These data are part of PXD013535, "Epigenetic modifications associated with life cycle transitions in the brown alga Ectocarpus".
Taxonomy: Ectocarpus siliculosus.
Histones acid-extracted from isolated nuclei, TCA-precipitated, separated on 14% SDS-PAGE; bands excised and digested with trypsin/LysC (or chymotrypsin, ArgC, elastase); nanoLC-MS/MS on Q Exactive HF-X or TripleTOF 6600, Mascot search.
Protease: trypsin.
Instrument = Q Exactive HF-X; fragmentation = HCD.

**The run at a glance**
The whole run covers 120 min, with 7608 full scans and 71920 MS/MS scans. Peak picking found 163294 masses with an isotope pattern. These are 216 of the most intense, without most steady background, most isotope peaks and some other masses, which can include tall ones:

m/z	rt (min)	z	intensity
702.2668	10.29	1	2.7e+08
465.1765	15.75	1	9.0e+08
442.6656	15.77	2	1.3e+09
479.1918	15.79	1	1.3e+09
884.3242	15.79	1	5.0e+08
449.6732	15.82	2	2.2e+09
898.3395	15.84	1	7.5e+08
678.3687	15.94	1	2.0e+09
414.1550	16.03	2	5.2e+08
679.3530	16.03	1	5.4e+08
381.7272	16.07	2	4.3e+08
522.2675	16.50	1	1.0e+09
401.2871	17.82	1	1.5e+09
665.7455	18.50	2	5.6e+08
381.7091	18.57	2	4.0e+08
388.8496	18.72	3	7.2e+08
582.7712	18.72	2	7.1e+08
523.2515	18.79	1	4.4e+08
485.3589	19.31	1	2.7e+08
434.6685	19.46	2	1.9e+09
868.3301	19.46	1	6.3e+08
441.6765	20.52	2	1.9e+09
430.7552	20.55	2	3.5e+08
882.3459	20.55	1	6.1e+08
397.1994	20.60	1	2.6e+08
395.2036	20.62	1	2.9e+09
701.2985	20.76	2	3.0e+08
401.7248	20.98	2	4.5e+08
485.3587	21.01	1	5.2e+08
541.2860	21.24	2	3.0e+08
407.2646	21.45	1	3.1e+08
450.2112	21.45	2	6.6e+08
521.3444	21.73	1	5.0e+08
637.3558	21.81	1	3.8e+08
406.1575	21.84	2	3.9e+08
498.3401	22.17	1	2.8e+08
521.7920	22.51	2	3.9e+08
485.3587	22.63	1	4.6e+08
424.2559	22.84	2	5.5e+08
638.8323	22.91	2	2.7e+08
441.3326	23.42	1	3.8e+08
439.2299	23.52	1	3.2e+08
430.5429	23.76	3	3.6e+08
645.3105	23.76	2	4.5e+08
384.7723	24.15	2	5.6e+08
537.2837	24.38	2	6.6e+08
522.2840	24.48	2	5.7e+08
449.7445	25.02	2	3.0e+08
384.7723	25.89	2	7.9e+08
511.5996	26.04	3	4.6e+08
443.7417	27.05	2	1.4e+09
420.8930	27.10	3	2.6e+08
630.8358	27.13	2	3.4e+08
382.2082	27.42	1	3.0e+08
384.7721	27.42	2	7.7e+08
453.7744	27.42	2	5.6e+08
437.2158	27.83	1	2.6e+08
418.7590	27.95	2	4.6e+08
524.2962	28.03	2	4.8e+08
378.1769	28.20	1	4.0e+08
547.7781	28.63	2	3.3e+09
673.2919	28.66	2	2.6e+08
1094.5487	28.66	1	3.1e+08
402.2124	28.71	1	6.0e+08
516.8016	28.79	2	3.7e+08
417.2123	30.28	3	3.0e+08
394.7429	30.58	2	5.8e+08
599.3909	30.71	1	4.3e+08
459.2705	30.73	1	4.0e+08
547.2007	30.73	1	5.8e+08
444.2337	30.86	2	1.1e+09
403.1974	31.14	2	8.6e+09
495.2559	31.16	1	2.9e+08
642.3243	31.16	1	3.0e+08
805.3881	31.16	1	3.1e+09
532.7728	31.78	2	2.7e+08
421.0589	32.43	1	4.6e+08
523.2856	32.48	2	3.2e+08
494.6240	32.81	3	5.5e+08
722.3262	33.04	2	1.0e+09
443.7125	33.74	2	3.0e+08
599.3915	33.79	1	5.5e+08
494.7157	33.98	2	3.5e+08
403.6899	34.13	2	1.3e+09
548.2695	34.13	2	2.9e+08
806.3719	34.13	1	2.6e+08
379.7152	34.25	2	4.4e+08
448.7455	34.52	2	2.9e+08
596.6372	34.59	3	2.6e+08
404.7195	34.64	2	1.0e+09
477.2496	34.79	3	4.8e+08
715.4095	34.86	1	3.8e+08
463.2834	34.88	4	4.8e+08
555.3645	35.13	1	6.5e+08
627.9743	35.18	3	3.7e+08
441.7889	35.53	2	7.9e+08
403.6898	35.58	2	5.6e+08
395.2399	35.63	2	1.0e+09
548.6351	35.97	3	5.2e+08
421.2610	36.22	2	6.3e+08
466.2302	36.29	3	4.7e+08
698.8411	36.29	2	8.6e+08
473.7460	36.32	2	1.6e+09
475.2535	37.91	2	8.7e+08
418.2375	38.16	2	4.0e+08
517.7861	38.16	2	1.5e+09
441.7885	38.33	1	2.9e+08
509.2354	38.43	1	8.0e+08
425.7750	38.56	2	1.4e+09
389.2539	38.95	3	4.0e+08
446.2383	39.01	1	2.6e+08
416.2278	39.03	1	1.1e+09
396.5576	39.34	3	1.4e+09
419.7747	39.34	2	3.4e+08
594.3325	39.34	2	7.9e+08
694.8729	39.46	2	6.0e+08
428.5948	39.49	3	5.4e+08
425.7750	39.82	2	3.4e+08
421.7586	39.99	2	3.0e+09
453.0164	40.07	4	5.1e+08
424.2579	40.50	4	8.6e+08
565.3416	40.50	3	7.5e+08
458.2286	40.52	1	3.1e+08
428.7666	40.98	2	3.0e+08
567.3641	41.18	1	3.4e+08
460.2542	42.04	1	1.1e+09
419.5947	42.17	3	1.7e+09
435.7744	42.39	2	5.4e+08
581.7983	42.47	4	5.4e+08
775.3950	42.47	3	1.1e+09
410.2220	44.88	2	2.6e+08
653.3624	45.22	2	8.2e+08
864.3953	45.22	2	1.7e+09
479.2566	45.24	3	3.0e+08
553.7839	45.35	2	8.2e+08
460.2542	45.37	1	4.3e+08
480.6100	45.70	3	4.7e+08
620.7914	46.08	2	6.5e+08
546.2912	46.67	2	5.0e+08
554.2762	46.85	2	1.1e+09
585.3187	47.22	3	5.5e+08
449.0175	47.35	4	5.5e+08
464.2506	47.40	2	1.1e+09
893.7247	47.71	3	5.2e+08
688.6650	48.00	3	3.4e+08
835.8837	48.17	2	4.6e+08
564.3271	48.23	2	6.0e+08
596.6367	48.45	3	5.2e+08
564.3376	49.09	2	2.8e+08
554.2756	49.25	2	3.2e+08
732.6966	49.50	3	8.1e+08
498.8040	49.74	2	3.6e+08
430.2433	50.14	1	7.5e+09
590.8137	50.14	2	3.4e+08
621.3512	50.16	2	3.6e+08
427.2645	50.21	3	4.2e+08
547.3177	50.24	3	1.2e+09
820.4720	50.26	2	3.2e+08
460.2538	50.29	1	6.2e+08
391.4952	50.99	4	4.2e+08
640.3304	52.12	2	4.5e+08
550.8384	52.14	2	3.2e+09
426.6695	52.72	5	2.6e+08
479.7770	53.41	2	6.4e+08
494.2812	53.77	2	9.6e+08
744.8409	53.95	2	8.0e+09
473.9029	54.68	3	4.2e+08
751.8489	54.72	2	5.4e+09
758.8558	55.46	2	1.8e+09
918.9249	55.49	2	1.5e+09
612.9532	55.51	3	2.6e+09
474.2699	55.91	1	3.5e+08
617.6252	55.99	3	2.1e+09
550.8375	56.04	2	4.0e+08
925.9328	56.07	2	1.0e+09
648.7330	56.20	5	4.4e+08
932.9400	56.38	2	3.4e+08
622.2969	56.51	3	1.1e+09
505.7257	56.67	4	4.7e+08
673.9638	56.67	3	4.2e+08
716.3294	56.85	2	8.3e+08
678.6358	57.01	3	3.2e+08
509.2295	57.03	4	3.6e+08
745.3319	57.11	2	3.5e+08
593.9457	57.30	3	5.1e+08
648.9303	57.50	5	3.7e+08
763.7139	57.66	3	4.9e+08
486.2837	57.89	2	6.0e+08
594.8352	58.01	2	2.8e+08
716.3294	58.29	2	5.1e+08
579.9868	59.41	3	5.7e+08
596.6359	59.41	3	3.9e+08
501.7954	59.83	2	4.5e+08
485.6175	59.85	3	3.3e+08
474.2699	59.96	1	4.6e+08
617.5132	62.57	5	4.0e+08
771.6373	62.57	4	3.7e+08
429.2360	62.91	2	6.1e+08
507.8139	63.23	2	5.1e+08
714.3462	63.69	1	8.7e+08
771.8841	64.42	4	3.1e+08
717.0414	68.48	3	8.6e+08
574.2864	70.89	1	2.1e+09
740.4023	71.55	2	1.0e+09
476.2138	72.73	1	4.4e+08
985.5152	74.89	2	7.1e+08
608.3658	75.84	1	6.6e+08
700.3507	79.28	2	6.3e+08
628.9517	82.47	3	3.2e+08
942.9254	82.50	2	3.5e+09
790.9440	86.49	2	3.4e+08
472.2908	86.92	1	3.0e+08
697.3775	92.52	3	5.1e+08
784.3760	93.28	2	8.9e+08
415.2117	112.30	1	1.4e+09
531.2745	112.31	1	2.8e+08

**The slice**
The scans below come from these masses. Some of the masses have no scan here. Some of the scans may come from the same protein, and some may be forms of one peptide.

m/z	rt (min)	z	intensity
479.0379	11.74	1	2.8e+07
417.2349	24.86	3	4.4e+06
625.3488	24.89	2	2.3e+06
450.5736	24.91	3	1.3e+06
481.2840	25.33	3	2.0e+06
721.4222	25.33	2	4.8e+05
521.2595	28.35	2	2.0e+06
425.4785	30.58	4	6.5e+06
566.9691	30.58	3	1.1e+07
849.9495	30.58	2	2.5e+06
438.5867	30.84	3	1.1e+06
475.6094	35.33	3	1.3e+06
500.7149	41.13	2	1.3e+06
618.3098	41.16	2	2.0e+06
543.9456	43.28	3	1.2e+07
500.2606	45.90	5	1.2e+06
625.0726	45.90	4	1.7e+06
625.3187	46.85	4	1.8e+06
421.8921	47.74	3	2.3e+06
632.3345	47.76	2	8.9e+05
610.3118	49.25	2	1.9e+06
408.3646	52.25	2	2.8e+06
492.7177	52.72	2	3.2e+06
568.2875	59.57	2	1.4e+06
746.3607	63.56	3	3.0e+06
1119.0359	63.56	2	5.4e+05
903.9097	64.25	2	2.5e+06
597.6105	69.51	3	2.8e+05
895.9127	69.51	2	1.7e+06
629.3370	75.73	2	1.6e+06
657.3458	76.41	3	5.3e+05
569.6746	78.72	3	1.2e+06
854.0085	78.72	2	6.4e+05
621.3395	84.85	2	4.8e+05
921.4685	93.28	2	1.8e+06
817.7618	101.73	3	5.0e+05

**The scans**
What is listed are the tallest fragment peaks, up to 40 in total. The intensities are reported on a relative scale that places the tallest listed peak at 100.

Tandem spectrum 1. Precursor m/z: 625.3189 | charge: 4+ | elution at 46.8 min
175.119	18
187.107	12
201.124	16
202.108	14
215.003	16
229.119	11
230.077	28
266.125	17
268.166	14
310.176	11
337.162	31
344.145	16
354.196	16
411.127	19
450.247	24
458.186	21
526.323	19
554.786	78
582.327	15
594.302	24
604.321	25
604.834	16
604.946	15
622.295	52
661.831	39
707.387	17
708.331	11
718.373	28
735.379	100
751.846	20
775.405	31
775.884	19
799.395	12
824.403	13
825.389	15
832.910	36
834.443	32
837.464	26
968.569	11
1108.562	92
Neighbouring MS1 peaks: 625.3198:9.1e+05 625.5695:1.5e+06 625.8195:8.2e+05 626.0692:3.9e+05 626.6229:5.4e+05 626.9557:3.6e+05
Interpretation: GAHAIN[+0.9840]GLVNDIDVPADKDSGKYK, strong, 95%
From: Geranylgeranyl diphosphate reductase, chloroplastic (GGR, D7FRX5)
Marked peaks: 310.176 (y2) | 582.327 (y5) | 1108.562 (y10) | 554.786 (y10^2) | 604.321 (y11^2) | 661.831 (y12^2) | 718.373 (y13^2) | 775.884 (y14^2) | 832.910 (y15^2) | 266.125 (b3) | 337.162 (b4) | 450.247 (b5) | 622.295 (b7) | 735.379 (b8) | 834.443 (b9) | 824.403 (y15-NH3^2) | 594.302 (a7) | 707.387 (a8) | 201.124 (IN[+0.9840]-CO internal) | 229.119 (IN[+0.9840] internal) | 230.077 (ND internal) | 268.166 (VPA internal) | 344.145 (DID internal) | 458.186 (NDID internal)

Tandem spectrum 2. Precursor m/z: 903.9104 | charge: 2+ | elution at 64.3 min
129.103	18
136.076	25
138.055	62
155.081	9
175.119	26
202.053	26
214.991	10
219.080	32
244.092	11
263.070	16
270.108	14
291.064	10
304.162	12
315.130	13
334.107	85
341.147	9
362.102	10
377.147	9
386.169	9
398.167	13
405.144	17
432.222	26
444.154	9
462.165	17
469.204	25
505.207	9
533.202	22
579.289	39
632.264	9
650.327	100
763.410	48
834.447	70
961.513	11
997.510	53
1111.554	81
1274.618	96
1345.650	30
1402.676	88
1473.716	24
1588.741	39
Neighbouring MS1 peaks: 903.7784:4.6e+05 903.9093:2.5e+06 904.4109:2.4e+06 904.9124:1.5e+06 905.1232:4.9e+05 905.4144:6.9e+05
Interpretation: AM[+15.9949]DAGAYNYAIAFQER, very strong, 99%
From: Geranylgeranyl diphosphate reductase, chloroplastic (GGR, D7FRX5)
Marked peaks: 175.119 (y1) | 304.162 (y2) | 432.222 (y3) | 579.289 (y4) | 650.327 (y5) | 763.410 (y6) | 834.447 (y7) | 997.510 (y8) | 1111.554 (y9) | 1274.618 (y10) | 1345.650 (y11) | 1402.676 (y12) | 1473.716 (y13) | 1588.741 (y14) | 219.080 (b2) | 334.107 (b3) | 405.144 (b4) | 462.165 (b5) | 533.202 (b6) | 155.081 (b2-CH4SO) | 270.108 (b3-CH4SO) | 341.147 (b4-CH4SO) | 398.167 (b5-CH4SO) | 444.154 (b5-H2O) | 469.204 (b6-CH4SO) | 632.264 (b7-CH4SO) | 377.147 (a4) | 505.207 (a6) | 244.092 (DAG internal) | 263.070 (M[+15.9949]D internal) | 315.130 (DAGA internal) | 136.076 (imm(Y))

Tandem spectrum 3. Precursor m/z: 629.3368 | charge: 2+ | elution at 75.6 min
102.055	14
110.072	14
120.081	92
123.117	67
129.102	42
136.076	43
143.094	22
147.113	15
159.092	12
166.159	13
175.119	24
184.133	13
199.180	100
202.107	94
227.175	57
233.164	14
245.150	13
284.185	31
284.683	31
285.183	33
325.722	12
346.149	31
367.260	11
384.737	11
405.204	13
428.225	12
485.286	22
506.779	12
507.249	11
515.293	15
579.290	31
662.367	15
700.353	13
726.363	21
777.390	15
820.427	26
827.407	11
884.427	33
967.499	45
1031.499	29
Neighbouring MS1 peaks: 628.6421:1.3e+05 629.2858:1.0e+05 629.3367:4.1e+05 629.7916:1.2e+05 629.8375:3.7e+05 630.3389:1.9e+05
Interpretation: LLFGTFGSLM[+15.9949]R, very strong, 99%
From: Geranylgeranyl diphosphate reductase, chloroplastic (GGR, D7FRX5)
Marked peaks: 175.119 (y1) | 579.290 (y5) | 726.363 (y6) | 827.407 (y7) | 884.427 (y8) | 1031.499 (y9) | 227.175 (b2) | 515.293 (y5-CH4SO) | 662.367 (y6-CH4SO) | 405.204 (y7-H2O^2) | 820.427 (y8-CH4SO) | 967.499 (y9-CH4SO) | 507.249 (y9-H2O^2) | 199.180 (a2) | 120.081 (imm(F))

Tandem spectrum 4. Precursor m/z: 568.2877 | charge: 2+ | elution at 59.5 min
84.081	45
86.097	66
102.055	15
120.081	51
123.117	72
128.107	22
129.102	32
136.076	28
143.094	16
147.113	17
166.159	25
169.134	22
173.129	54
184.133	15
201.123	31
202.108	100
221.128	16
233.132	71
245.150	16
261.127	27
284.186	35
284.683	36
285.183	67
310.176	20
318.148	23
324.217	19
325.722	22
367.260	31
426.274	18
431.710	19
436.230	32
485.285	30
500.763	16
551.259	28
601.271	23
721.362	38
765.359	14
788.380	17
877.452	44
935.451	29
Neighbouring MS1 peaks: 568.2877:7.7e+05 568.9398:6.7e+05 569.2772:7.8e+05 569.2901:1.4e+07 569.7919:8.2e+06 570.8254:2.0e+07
Interpretation: VTFDSYLYK, very strong, 99%
From: Geranylgeranyl diphosphate reductase, chloroplastic (GGR, D7FRX5)
Marked peaks: 147.113 (y1) | 310.176 (y2) | 788.380 (y6) | 935.451 (y7) | 201.123 (b2) | 129.102 (y1-H2O) | 173.129 (a2) | 84.081 (imm(K-NH3)) | 86.097 (imm(L/I)) | 120.081 (imm(F)) | 136.076 (imm(Y))

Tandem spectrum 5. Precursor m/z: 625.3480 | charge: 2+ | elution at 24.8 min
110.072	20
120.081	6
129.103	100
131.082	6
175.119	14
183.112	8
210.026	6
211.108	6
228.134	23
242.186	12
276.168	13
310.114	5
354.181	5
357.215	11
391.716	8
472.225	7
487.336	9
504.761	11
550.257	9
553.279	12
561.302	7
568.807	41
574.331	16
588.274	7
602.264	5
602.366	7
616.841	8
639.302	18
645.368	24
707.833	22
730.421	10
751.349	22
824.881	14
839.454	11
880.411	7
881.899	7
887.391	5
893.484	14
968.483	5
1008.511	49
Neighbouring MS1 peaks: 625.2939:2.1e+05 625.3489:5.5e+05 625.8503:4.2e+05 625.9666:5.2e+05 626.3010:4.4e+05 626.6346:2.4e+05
Interpretation: IKDYQDAIRK, very strong, 99%
From: Geranylgeranyl diphosphate reductase, chloroplastic (GGR, D7FRX5)
Marked peaks: 487.336 (y4) | 602.366 (y5) | 730.421 (y6) | 893.484 (y7) | 1008.511 (y8) | 504.761 (y8^2) | 568.807 (y9^2) | 242.186 (b2) | 357.215 (b3) | 129.103 (y1-H2O) | 616.841 (precursor-NH3^2)

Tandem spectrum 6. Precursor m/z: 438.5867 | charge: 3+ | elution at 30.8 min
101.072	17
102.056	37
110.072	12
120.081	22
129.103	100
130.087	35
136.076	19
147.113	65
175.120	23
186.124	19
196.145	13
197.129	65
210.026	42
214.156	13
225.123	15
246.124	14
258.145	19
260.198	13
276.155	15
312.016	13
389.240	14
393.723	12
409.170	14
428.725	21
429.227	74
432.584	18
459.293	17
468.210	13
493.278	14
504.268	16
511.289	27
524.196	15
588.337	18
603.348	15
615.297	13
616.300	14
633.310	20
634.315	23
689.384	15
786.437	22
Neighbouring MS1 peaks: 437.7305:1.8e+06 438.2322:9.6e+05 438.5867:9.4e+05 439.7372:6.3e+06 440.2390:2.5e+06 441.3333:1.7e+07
Interpretation: QTGKLPTEAQLK, very strong, 99%
From: Geranylgeranyl diphosphate reductase, chloroplastic (GGR, D7FRX5)
Marked peaks: 147.113 (y1) | 260.198 (y2) | 459.293 (y4) | 588.337 (y5) | 689.384 (y6) | 786.437 (y7) | 393.723 (y7^2) | 129.103 (y1-H2O) | 130.087 (y1-NH3) | 511.289 (b5-NH3) | 101.072 (a1) | 432.584 (precursor-H2O^3) | 102.056 (imm(E))

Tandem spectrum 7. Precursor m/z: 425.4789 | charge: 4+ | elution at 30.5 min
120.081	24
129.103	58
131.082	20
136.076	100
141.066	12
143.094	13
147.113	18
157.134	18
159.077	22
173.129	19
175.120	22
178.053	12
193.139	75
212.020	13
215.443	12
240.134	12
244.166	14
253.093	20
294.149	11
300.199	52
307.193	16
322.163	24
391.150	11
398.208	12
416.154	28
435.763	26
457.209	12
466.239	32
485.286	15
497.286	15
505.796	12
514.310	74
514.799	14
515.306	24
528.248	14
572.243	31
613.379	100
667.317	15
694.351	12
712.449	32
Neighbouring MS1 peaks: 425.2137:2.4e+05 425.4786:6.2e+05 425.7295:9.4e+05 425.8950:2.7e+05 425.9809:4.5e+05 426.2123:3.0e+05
Interpretation: YDHVGVGTGTVVNRPK, very strong, 99%
From: Geranylgeranyl diphosphate reductase, chloroplastic (GGR, D7FRX5)
Marked peaks: 147.113 (y1) | 244.166 (y2) | 514.310 (y4) | 613.379 (y5) | 307.193 (y5^2) | 712.449 (y6) | 435.763 (y8^2) | 514.799 (y10^2) | 416.154 (b3) | 572.243 (b5) | 129.103 (y1-H2O) | 497.286 (y4-NH3) | 505.796 (y10-H2O^2) | 131.082 (GT-CO internal) | 141.066 (GT-H2O internal) | 159.077 (GT internal) | 253.093 (DH internal) | 136.076 (imm(Y))

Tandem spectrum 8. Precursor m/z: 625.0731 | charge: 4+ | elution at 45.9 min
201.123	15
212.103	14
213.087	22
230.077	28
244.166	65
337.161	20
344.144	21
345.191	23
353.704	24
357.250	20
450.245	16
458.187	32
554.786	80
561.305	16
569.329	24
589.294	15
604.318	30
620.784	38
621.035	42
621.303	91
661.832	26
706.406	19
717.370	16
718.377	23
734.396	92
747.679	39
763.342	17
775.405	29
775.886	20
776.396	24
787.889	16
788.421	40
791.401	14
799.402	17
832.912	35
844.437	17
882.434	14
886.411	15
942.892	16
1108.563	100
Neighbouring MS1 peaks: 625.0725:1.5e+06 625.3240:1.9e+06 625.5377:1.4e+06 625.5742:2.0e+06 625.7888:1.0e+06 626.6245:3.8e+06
Relative to scan 1, the neutral mass is about 0.98 Da lighter. Shared peaks include that scan's b5, y10, y10^2, y11^2, y12^2, y13^2, y14^2 and y15^2. Shifted by that mass: that scan's b7 to 621.303, b8 to 734.396.
Interpretation: GAHAINGLVNDIDVPADKDSGKYK, strong, 90%
From: Geranylgeranyl diphosphate reductase, chloroplastic (GGR, D7FRX5)
Marked peaks: 1108.563 (y10) | 554.786 (y10^2) | 604.318 (y11^2) | 661.832 (y12^2) | 718.377 (y13^2) | 775.886 (y14^2) | 832.912 (y15^2) | 882.434 (y16^2) | 337.161 (b4) | 450.245 (b5) | 621.303 (b7) | 734.396 (b8) | 717.370 (b8-NH3) | 230.077 (ND internal) | 344.144 (DID internal) | 458.187 (NDID internal)

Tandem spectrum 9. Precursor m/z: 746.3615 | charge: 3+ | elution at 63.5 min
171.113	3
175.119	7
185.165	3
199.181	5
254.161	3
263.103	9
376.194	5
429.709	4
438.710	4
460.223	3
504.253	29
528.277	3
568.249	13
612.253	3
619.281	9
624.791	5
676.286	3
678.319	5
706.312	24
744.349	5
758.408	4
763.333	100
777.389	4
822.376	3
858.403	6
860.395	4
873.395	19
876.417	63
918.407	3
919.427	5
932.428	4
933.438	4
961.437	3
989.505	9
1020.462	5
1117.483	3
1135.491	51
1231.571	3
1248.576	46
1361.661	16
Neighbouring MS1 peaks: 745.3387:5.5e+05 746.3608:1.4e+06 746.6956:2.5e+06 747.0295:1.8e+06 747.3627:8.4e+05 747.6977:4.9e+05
Interpretation: KGVQDSEEFDLIIGSDGANSR, very strong, 99%
From: Geranylgeranyl diphosphate reductase, chloroplastic (GGR, D7FRX5)
Marked peaks: 175.119 (y1) | 376.194 (y3) | 504.253 (y5) | 619.281 (y6) | 706.312 (y7) | 763.333 (y8) | 876.417 (y9) | 438.710 (y9^2) | 989.505 (y10) | 528.277 (b5) | 744.349 (b7) | 873.395 (b8) | 1020.462 (b9) | 1135.491 (b10) | 568.249 (b10^2) | 1248.576 (b11) | 624.791 (b11^2) | 1361.661 (b12) | 858.403 (y9-H2O) | 429.709 (y9-H2O^2) | 1117.483 (b10-H2O) | 171.113 (IG internal) | 263.103 (FD internal)

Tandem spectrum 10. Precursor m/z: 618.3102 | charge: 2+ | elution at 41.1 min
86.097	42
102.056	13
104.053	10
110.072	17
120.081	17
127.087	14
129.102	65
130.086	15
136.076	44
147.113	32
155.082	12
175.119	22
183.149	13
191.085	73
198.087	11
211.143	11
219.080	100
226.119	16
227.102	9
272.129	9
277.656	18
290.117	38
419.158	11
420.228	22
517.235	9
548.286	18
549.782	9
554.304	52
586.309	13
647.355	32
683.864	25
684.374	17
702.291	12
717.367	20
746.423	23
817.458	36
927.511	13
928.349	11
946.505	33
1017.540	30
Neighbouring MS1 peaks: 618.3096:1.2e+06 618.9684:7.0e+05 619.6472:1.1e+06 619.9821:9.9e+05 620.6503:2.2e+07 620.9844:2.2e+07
Interpretation: M[+15.9949]AAEAVVQC[+57.0215]IK, very strong, 99%
From: Geranylgeranyl diphosphate reductase, chloroplastic (GGR, D7FRX5)
Marked peaks: 147.113 (y1) | 420.228 (y3) | 548.286 (y4) | 647.355 (y5) | 746.423 (y6) | 817.458 (y7) | 946.505 (y8) | 1017.540 (y9) | 219.080 (b2) | 290.117 (b3) | 419.158 (b4) | 129.102 (y1-H2O) | 130.086 (y1-NH3) | 155.082 (b2-CH4SO) | 226.119 (b3-CH4SO) | 191.085 (a2) | 586.309 (precursor-CH4SO^2) | 86.097 (imm(L/I)) | 102.056 (imm(E)) | 104.053 (imm(M))
Apparently also in the isolation window: AKEDEEPEPLYPNAPR (3+, m/z 618.97): 175.119 (y1) | 554.304 (y5) | 702.291 (b6) | 717.367 (y6) | 927.511 (y8)

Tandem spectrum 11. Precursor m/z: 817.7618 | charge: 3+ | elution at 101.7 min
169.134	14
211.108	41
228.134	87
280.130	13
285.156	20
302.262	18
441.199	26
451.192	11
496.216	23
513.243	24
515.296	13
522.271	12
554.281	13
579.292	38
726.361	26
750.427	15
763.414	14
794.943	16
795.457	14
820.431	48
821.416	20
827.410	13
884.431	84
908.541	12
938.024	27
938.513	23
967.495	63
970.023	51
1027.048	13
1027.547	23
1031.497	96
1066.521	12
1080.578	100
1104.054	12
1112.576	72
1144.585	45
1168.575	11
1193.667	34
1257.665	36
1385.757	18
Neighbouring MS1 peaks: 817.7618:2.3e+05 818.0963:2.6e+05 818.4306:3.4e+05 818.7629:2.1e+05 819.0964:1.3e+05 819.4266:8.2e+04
Compared with scan 3, the neutral mass is about 1193.60 Da heavier. Shared peaks include that scan's y5, y6, y7, y8 and y9.
Interpretation: VQGNNPVEDLKLLFGTFGSLM[+15.9949]R, very strong, 99%
From: Geranylgeranyl diphosphate reductase, chloroplastic (GGR, D7FRX5)
Marked peaks: 522.271 (y4) | 579.292 (y5) | 726.361 (y6) | 827.410 (y7) | 884.431 (y8) | 1031.497 (y9) | 1144.585 (y10) | 1257.665 (y11) | 1385.757 (y12) | 970.023 (y17^2) | 1027.048 (y18^2) | 1112.576 (y20^2) | 228.134 (b2) | 285.156 (b3) | 513.243 (b5) | 1066.521 (b10) | 515.296 (y5-CH4SO) | 763.414 (y7-CH4SO) | 820.431 (y8-CH4SO) | 967.495 (y9-CH4SO) | 1193.667 (y11-CH4SO) | 938.024 (y17-CH4SO^2) | 1080.578 (y20-CH4SO^2) | 1104.054 (y20-NH3^2) | 211.108 (b2-NH3) | 496.216 (b5-NH3) | 441.199 (PVED internal) | 554.281 (PVEDL internal) | 1027.547 (y18^2 M+1)

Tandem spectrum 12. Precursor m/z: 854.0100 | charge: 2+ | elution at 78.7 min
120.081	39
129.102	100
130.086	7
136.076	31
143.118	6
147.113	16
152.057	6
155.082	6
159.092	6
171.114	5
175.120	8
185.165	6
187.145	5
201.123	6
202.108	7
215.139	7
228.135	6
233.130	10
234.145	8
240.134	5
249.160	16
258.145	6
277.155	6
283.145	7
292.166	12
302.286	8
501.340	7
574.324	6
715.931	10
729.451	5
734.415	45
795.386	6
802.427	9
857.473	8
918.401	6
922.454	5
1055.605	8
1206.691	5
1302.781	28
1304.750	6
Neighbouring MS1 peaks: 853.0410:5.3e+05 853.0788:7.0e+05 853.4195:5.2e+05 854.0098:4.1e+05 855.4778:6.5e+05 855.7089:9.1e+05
Interpretation: LYKPTYLVLDILQK, strong, 90%
From: Geranylgeranyl diphosphate reductase, chloroplastic (GGR, D7FRX5)
Marked peaks: 147.113 (y1) | 501.340 (y4) | 729.451 (y6) | 1302.781 (y11) | 715.931 (y12^2) | 277.155 (b2) | 1206.691 (b10) | 129.102 (y1-H2O) | 130.086 (y1-NH3) | 258.145 (y2-NH3) | 249.160 (a2) | 574.324 (PTYLV internal) | 136.076 (imm(Y))

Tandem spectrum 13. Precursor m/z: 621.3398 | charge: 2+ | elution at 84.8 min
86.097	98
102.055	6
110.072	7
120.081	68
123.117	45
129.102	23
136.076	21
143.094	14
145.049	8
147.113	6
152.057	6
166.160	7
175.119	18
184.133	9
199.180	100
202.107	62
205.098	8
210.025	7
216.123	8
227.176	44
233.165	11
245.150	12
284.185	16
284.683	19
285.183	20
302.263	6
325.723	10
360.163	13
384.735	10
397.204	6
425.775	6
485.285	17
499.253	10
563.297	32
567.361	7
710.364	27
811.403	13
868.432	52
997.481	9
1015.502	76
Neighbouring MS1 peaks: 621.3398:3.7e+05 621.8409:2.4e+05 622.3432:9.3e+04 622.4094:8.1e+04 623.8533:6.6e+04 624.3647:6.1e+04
Relative to scan 3, the neutral mass is about 15.99 Da lighter. Shared peaks include that scan's b2 and y1. Moved by the same mass: that scan's y5 to 563.297, y6 to 710.364, y8 to 868.432, y9 to 1015.502.
Interpretation: LLFGTFGSLMR, very strong, 99%
From: Geranylgeranyl diphosphate reductase, chloroplastic (GGR, D7FRX5)
Marked peaks: 175.119 (y1) | 563.297 (y5) | 710.364 (y6) | 868.432 (y8) | 1015.502 (y9) | 227.176 (b2) | 397.204 (y7-H2O^2) | 499.253 (y9-H2O^2) | 199.180 (a2) | 205.098 (FG internal) | 86.097 (imm(L/I)) | 120.081 (imm(F))

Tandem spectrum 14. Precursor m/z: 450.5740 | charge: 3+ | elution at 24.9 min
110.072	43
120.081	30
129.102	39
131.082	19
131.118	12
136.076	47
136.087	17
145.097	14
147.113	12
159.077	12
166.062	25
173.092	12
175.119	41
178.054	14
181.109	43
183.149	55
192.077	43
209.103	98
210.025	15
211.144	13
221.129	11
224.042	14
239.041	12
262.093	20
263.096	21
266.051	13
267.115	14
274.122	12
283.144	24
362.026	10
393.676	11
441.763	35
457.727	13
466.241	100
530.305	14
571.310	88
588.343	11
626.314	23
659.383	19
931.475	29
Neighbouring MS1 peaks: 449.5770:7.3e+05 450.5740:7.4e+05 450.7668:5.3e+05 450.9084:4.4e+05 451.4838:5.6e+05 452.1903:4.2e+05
Interpretation: AHPIPENYRPR, weak, 55%
From: Geranylgeranyl diphosphate reductase, chloroplastic (GGR, D7FRX5), if the peptide is right
Marked peaks: 175.119 (y1) | 931.475 (y7) | 466.241 (y7^2) | 571.310 (y9^2) | 209.103 (b2) | 457.727 (y7-NH3^2) | 181.109 (a2) | 183.149 (PI-CO internal) | 211.144 (PI internal) | 110.072 (imm(H)) | 136.076 (imm(Y))

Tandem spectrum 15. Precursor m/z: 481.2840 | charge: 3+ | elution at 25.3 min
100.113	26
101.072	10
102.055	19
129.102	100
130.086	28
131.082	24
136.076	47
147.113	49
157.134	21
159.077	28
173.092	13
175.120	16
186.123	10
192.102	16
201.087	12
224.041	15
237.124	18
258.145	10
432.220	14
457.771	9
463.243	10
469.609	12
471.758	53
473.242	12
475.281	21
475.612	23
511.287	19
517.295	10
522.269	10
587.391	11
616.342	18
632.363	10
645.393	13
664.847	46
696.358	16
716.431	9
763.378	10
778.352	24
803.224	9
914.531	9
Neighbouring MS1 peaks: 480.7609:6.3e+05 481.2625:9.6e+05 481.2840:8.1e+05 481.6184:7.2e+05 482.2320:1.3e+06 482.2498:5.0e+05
Against scan 6, this peptide measures about 128.09 Da heavier. The peaks in common include scan 6's y1. Moved by the same mass, divided by the ion's charge: that scan's y4 to 587.391 (y5 here), y5 to 716.431 (y6 here), y7 to 914.531 (y8 here), y7^2 to 457.771 (y8^2 here).
Interpretation: QTGKLPTEAQLKK, strong, 90%
From: Geranylgeranyl diphosphate reductase, chloroplastic (GGR, D7FRX5)
Marked peaks: 147.113 (y1) | 587.391 (y5) | 716.431 (y6) | 914.531 (y8) | 457.771 (y8^2) | 129.102 (y1-H2O) | 130.086 (y1-NH3) | 511.287 (b5-NH3) | 101.072 (a1) | 475.281 (precursor-H2O^3) | 475.612 (precursor-NH3^3) | 102.055 (imm(E))

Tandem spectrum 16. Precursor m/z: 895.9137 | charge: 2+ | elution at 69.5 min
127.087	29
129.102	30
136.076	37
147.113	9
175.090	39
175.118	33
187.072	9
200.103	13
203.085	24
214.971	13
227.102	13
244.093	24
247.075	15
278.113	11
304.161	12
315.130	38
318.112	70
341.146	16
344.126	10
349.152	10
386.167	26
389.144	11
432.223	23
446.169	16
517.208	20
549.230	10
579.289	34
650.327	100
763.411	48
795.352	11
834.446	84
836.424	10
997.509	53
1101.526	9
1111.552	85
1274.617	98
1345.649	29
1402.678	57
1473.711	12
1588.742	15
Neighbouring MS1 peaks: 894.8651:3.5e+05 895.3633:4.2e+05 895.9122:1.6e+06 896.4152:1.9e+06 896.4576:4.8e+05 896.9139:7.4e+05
Compared with scan 2, this peptide measures about 15.99 Da lighter. The peaks in common include that scan's y7, y8, y9, y10, y11, y12, y13 and y14. Shifted by that mass: scan 2's b2 to 203.085, b3 to 318.112, b4 to 389.144, b5 to 446.169, b6 to 517.208.
Interpretation: AMDAGAYNYAIAFQER, very strong, 99%
From: Geranylgeranyl diphosphate reductase, chloroplastic (GGR, D7FRX5)
Marked peaks: 175.118 (y1) | 304.161 (y2) | 432.223 (y3) | 579.289 (y4) | 650.327 (y5) | 763.411 (y6) | 834.446 (y7) | 997.509 (y8) | 1111.552 (y9) | 1274.617 (y10) | 1345.649 (y11) | 1402.678 (y12) | 1473.711 (y13) | 1588.742 (y14) | 203.085 (b2) | 318.112 (b3) | 389.144 (b4) | 446.169 (b5) | 517.208 (b6) | 175.090 (a2) | 187.072 (DA internal) | 200.103 (AGA internal) | 244.093 (DAG internal) | 247.075 (MD internal) | 278.113 (YN internal) | 315.130 (DAGA internal) | 349.152 (AYN internal) | 136.076 (imm(Y))

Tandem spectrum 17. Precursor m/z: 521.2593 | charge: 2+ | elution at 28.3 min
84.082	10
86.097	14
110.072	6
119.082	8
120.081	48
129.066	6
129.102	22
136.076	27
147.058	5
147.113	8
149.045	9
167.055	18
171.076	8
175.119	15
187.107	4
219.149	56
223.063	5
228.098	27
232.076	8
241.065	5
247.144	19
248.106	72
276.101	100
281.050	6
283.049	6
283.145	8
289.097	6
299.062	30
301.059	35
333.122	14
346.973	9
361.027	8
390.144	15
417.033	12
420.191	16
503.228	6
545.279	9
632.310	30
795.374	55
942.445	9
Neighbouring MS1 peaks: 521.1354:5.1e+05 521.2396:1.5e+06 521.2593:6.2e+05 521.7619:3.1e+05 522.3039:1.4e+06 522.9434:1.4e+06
Interpretation: VFYSNNAAR, very strong, 99%
From: Geranylgeranyl diphosphate reductase, chloroplastic (GGR, D7FRX5)
Marked peaks: 175.119 (y1) | 545.279 (y5) | 632.310 (y6) | 795.374 (y7) | 942.445 (y8) | 247.144 (b2) | 219.149 (a2) | 120.081 (imm(F)) | 136.076 (imm(Y))

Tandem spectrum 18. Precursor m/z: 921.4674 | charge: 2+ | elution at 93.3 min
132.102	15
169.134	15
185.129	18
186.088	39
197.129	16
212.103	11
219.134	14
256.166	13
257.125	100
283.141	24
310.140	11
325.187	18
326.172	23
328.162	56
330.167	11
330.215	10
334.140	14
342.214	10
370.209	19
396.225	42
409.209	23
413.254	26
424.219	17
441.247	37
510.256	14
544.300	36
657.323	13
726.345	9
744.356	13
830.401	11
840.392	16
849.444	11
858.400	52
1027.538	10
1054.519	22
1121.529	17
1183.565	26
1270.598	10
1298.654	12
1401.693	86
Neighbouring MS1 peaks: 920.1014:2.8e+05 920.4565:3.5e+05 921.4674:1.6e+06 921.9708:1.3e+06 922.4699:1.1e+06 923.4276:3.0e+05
Interpretation: GQALAPPDVTFSNPVESL, strong, 90%
From: Geranylgeranyl diphosphate reductase, chloroplastic (GGR, D7FRX5)
Marked peaks: 132.102 (y1) | 219.134 (y2) | 544.300 (y5) | 1401.693 (y13) | 186.088 (b2) | 257.125 (b3) | 370.209 (b4) | 441.247 (b5) | 849.444 (b9) | 330.167 (y3-H2O) | 424.219 (b5-NH3) | 342.214 (a4) | 413.254 (a5) | 169.134 (PV-CO internal) | 185.129 (AL internal) | 197.129 (PV internal) | 212.103 (NP internal) | 256.166 (ALA internal) | 310.140 (PPD internal) | 326.172 (PVE internal) | 409.209 (PPDV internal) | 510.256 (PPDVT internal) | 657.323 (PPDVTF internal)

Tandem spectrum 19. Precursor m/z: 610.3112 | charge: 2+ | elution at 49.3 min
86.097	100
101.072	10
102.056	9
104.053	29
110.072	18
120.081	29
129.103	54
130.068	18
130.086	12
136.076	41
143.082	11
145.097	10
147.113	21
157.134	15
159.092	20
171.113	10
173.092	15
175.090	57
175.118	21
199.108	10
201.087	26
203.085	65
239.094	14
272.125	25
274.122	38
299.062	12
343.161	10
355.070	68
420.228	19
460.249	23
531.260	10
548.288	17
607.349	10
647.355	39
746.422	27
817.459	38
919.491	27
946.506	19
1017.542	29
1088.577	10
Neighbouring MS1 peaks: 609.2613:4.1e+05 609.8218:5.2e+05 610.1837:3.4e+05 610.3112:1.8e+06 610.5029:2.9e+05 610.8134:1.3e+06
Against scan 10, the neutral mass is about 16.00 Da lighter. Shared peaks include scan 10's y1, y3, y4, y5, y6, y7, y8 and y9. Shifted by that mass: that scan's b2 to 203.085, b3 to 274.122.
Interpretation: MAAEAVVQC[+57.0215]IK, very strong, 99%
From: Geranylgeranyl diphosphate reductase, chloroplastic (GGR, D7FRX5)
Marked peaks: 147.113 (y1) | 420.228 (y3) | 548.288 (y4) | 647.355 (y5) | 746.422 (y6) | 817.459 (y7) | 946.506 (y8) | 1017.542 (y9) | 1088.577 (y10) | 203.085 (b2) | 274.122 (b3) | 129.103 (y1-H2O) | 130.086 (y1-NH3) | 531.260 (y4-NH3) | 175.090 (a2) | 143.082 (AA internal) | 171.113 (AV internal) | 173.092 (AE-CO internal) | 201.087 (AE internal) | 272.125 (AAE internal) | 343.161 (AAEA internal) | 86.097 (imm(L/I)) | 101.072 (imm(Q)) | 102.056 (imm(E)) | 104.053 (imm(M))

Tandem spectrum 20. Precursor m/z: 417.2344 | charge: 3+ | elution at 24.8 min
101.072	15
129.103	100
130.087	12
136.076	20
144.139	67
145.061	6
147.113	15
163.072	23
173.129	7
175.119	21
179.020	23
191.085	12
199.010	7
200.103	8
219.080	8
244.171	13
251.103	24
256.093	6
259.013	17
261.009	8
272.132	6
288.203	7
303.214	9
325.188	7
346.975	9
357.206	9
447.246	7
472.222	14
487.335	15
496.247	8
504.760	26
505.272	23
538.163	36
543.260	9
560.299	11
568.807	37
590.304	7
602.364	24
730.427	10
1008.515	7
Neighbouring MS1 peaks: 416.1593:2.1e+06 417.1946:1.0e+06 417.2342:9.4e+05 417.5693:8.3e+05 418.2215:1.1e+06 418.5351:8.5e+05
The same neutral mass as scan 5, in a different charge state and at about the same time. Shared peaks include scan 5's y4, y5, y6, y8, y8^2 and y9^2.
Interpretation: IKDYQDAIRK, very strong, 99%
From: Geranylgeranyl diphosphate reductase, chloroplastic (GGR, D7FRX5)
Marked peaks: 147.113 (y1) | 303.214 (y2) | 487.335 (y4) | 244.171 (y4^2) | 602.364 (y5) | 730.427 (y6) | 447.246 (y7^2) | 1008.515 (y8) | 504.760 (y8^2) | 568.807 (y9^2) | 129.103 (y1-H2O) | 130.087 (y1-NH3) | 496.247 (y8-NH3^2) | 560.299 (y9-NH3^2) | 101.072 (imm(Q)) | 136.076 (imm(Y))

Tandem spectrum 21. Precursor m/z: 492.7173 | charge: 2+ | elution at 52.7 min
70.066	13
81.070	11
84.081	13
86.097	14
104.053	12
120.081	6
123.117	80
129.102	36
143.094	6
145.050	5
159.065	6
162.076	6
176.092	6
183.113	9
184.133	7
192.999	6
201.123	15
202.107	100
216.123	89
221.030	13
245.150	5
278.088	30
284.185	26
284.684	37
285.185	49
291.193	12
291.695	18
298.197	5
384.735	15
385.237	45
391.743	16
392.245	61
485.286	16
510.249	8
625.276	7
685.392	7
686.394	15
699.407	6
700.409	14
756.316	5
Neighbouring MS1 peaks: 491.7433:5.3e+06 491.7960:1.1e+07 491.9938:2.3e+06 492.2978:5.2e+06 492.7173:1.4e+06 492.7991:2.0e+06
Interpretation: EVMDGFMR, strong, 90%
From: Geranylgeranyl diphosphate reductase, chloroplastic (GGR, D7FRX5)
Marked peaks: 510.249 (y4) | 625.276 (y5) | 756.316 (y6) | 201.123 (a2) | 104.053 (imm(M)) | 120.081 (imm(F))

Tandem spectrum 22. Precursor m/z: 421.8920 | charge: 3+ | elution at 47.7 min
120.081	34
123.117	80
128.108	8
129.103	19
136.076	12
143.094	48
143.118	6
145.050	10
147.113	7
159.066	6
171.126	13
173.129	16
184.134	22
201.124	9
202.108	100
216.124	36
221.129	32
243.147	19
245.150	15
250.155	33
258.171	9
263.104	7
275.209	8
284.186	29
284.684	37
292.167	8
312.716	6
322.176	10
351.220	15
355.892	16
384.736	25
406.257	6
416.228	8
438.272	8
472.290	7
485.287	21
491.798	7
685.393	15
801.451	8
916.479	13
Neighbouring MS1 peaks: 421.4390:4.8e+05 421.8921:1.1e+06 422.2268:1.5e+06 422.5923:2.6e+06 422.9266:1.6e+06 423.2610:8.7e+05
Against scan 4, the neutral mass is about 128.09 Da heavier. The peaks in common include that scan's b2 and y1. Moved by the same mass: that scan's y2 to 438.272 (y3 here), y6 to 916.479 (y7 here).
Interpretation: VTFDSYLYKK, strong, 90%
From: Geranylgeranyl diphosphate reductase, chloroplastic (GGR, D7FRX5)
Marked peaks: 147.113 (y1) | 275.209 (y2) | 438.272 (y3) | 801.451 (y6) | 916.479 (y7) | 201.124 (b2) | 129.103 (y1-H2O) | 173.129 (a2) | 120.081 (imm(F)) | 136.076 (imm(Y))

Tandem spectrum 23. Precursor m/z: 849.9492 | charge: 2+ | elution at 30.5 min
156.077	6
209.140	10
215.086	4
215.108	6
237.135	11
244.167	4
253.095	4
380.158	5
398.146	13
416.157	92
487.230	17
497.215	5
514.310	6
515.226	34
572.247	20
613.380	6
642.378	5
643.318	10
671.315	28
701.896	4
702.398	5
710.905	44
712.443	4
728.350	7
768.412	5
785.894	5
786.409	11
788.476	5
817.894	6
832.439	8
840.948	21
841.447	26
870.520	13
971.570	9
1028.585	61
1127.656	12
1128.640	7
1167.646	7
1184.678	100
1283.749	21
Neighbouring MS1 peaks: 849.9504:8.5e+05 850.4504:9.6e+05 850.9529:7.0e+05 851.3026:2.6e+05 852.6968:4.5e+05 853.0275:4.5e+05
The same neutral mass as scan 7, at another charge and at about the same time. Shared peaks include that scan's b3, b5, y2, y4, y5 and y6.
Interpretation: YDHVGVGTGTVVNRPK, very strong, 99%
From: Geranylgeranyl diphosphate reductase, chloroplastic (GGR, D7FRX5)
Marked peaks: 244.167 (y2) | 514.310 (y4) | 613.380 (y5) | 712.443 (y6) | 870.520 (y8) | 971.570 (y9) | 1028.585 (y10) | 1127.656 (y11) | 1184.678 (y12) | 1283.749 (y13) | 642.378 (y13^2) | 710.905 (y14^2) | 768.412 (y15^2) | 416.157 (b3) | 515.226 (b4) | 572.247 (b5) | 671.315 (b6) | 1167.646 (y12-NH3) | 701.896 (y14-H2O^2) | 702.398 (y14-NH3^2) | 398.146 (b3-H2O) | 497.215 (b4-H2O) | 487.230 (a4) | 643.318 (a6) | 840.948 (precursor-H2O^2) | 841.447 (precursor-NH3^2) | 209.140 (HV-CO internal) | 237.135 (HV internal) | 253.095 (DH internal)

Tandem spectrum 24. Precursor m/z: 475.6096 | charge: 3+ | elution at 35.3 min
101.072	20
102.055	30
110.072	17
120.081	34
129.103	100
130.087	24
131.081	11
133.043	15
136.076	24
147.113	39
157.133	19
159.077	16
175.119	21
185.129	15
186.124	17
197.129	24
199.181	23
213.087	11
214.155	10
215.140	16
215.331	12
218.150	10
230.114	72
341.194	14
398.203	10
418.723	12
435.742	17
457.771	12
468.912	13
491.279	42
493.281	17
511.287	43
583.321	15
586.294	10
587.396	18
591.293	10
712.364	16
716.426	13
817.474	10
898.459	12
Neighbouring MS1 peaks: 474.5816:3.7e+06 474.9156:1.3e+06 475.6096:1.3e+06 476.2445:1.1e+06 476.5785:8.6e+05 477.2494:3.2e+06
Compared with scan 15, this peptide measures about 17.02 Da lighter. Shared peaks include that scan's y1, y5, y6 and y8^2.
Interpretation: [-17.0265]-QTGKLPTEAQLKK, very strong, 99%
From: Geranylgeranyl diphosphate reductase, chloroplastic (GGR, D7FRX5)
Marked peaks: 147.113 (y1) | 587.396 (y5) | 716.426 (y6) | 817.474 (y7) | 457.771 (y8^2) | 213.087 (b2) | 398.203 (b4) | 511.287 (b5) | 129.103 (y1-H2O) | 130.087 (y1-NH3) | 493.281 (b5-H2O) | 101.072 (imm(Q)) | 102.055 (imm(E))
Apparently also in the isolation window: TGQEISVEIEHGK (3+, m/z 476.24): 159.077 (b2) | 341.194 (y3) | 583.321 (y5) | 712.364 (y6) | 898.459 (y8)

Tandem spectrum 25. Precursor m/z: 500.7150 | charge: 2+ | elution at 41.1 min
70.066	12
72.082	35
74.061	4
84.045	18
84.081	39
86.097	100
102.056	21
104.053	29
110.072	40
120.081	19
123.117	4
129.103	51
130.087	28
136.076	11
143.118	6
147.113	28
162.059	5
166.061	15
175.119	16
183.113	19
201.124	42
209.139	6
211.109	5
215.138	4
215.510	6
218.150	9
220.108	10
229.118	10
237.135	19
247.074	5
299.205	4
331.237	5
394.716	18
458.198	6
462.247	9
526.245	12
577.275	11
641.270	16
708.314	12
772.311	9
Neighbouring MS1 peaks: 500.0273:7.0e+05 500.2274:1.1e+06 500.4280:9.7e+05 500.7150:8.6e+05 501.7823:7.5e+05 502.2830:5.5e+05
Relative to scan 21, this peptide measures about 16.00 Da heavier. Moved by the same mass: that scan's y4 to 526.245, y5 to 641.270, y6 to 772.311.
Interpretation: EVMDGFM[+15.9949]R, very strong, 99%
From: Geranylgeranyl diphosphate reductase, chloroplastic (GGR, D7FRX5)
Marked peaks: 175.119 (y1) | 526.245 (y4) | 641.270 (y5) | 772.311 (y6) | 229.118 (b2) | 462.247 (y4-CH4SO) | 577.275 (y5-CH4SO) | 708.314 (y6-CH4SO) | 211.109 (b2-H2O) | 102.056 (a1) | 201.124 (a2) | 72.082 (imm(V)) | 84.045 (imm(E-H2O)) | 104.053 (imm(M)) | 120.081 (imm(F))

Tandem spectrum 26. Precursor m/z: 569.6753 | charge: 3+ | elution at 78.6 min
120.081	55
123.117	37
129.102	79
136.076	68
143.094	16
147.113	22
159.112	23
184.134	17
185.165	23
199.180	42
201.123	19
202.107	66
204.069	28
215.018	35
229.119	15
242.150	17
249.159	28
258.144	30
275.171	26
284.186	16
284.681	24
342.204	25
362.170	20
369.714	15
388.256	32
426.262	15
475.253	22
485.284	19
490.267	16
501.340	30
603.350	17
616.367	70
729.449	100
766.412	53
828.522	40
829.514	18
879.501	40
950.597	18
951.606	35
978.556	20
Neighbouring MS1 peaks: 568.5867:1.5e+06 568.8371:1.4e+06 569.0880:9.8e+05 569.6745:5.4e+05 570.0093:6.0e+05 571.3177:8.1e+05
The same neutral mass as scan 12, in a different charge state and at about the same time. Shared peaks include that scan's y1, y4 and y6.
Interpretation: LYKPTYLVLDILQK, very strong, 99%
From: Geranylgeranyl diphosphate reductase, chloroplastic (GGR, D7FRX5)
Marked peaks: 147.113 (y1) | 275.171 (y2) | 388.256 (y3) | 501.340 (y4) | 616.367 (y5) | 729.449 (y6) | 828.522 (y7) | 603.350 (b5) | 766.412 (b6) | 879.501 (b7) | 978.556 (b8) | 129.102 (y1-H2O) | 258.144 (y2-NH3) | 249.159 (a2) | 201.123 (LD-CO internal) | 229.119 (LD internal) | 242.150 (LQ internal) | 342.204 (LDI internal) | 362.170 (PTY internal) | 475.253 (PTYL internal) | 490.267 (YKPT internal) | 136.076 (imm(Y))

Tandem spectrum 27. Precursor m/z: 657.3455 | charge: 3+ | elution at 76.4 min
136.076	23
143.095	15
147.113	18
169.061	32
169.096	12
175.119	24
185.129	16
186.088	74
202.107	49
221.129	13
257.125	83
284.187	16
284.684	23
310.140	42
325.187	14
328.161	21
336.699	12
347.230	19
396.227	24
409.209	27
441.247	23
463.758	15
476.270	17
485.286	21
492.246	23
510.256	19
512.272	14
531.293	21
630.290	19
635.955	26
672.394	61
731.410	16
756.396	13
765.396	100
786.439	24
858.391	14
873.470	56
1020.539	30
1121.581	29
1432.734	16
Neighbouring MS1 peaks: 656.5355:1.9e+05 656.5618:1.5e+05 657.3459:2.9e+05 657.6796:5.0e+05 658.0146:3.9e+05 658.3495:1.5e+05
Compared with scan 18, the neutral mass is about 128.09 Da heavier. Recurring here: that scan's b2, b3 and b5. Shifted by that mass: that scan's y2 to 347.230 (y3 here), y5 to 672.394 (y6 here).
Interpretation: GQALAPPDVTFSNPVESLK, very strong, 99%
From: Geranylgeranyl diphosphate reductase, chloroplastic (GGR, D7FRX5)
Marked peaks: 147.113 (y1) | 347.230 (y3) | 476.270 (y4) | 672.394 (y6) | 336.699 (y6^2) | 786.439 (y7) | 873.470 (y8) | 1020.539 (y9) | 1121.581 (y10) | 1432.734 (y13) | 765.396 (y14^2) | 186.088 (b2) | 257.125 (b3) | 441.247 (b5) | 756.396 (y14-H2O^2) | 169.061 (b2-NH3) | 169.096 (AP internal) | 185.129 (AL internal) | 310.140 (PPD internal) | 409.209 (PPDV internal) | 510.256 (PPDVT internal)

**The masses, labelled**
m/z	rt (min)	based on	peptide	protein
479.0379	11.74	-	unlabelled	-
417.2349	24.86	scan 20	IKDYQDAIRK	GGR
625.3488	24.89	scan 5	IKDYQDAIRK	GGR
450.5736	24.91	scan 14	AHPIPENYRPR (uncertain)	GGR, if the peptide is right
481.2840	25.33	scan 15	QTGKLPTEAQLKK	GGR
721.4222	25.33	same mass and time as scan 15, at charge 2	QTGKLPTEAQLKK	GGR
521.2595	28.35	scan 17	VFYSNNAAR	GGR
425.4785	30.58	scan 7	YDHVGVGTGTVVNRPK	GGR
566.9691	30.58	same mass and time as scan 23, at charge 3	YDHVGVGTGTVVNRPK	GGR
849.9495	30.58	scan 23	YDHVGVGTGTVVNRPK	GGR
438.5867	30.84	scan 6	QTGKLPTEAQLK	GGR
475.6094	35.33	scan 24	[-17.0265]-QTGKLPTEAQLKK	GGR
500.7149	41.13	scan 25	EVMDGFM[+15.9949]R	GGR
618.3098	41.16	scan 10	M[+15.9949]AAEAVVQC[+57.0215]IK	GGR
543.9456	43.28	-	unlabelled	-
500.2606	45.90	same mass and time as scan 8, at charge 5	GAHAINGLVNDIDVPADKDSGKYK	GGR
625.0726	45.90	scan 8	GAHAINGLVNDIDVPADKDSGKYK	GGR
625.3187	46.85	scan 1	GAHAIN[+0.9840]GLVNDIDVPADKDSGKYK	GGR
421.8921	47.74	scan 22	VTFDSYLYKK	GGR
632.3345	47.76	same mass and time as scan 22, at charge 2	VTFDSYLYKK	GGR
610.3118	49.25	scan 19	MAAEAVVQC[+57.0215]IK	GGR
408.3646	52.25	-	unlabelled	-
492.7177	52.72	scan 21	EVMDGFMR	GGR
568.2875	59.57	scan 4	VTFDSYLYK	GGR
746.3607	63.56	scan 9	KGVQDSEEFDLIIGSDGANSR	GGR
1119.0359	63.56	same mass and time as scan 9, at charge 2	KGVQDSEEFDLIIGSDGANSR	GGR
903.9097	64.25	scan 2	AM[+15.9949]DAGAYNYAIAFQER	GGR
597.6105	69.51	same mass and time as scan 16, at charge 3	AMDAGAYNYAIAFQER	GGR
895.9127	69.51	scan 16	AMDAGAYNYAIAFQER	GGR
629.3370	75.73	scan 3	LLFGTFGSLM[+15.9949]R	GGR
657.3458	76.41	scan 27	GQALAPPDVTFSNPVESLK	GGR
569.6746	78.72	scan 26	LYKPTYLVLDILQK	GGR
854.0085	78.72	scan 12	LYKPTYLVLDILQK	GGR
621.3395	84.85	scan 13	LLFGTFGSLMR	GGR
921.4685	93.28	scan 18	GQALAPPDVTFSNPVESL	GGR
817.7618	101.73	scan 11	VQGNNPVEDLKLLFGTFGSLM[+15.9949]R	GGR

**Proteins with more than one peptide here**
- Scans 1, 2, 3, 4, 5, 6, 7, 8, 9, 10, 11, 12, 13, 15, 16, 17, 18, 19, 20, 21, 22, 23, 24, 25, 26 and 27: 17 peptides of Geranylgeranyl diphosphate reductase, chloroplastic (GGR, D7FRX5). These scans cover residues 146-153, 160-183, 195-215, 219-234, 269-294, 353-376, 385-407 and 422-472 of its 474 residues. Scan 14 may belong here too.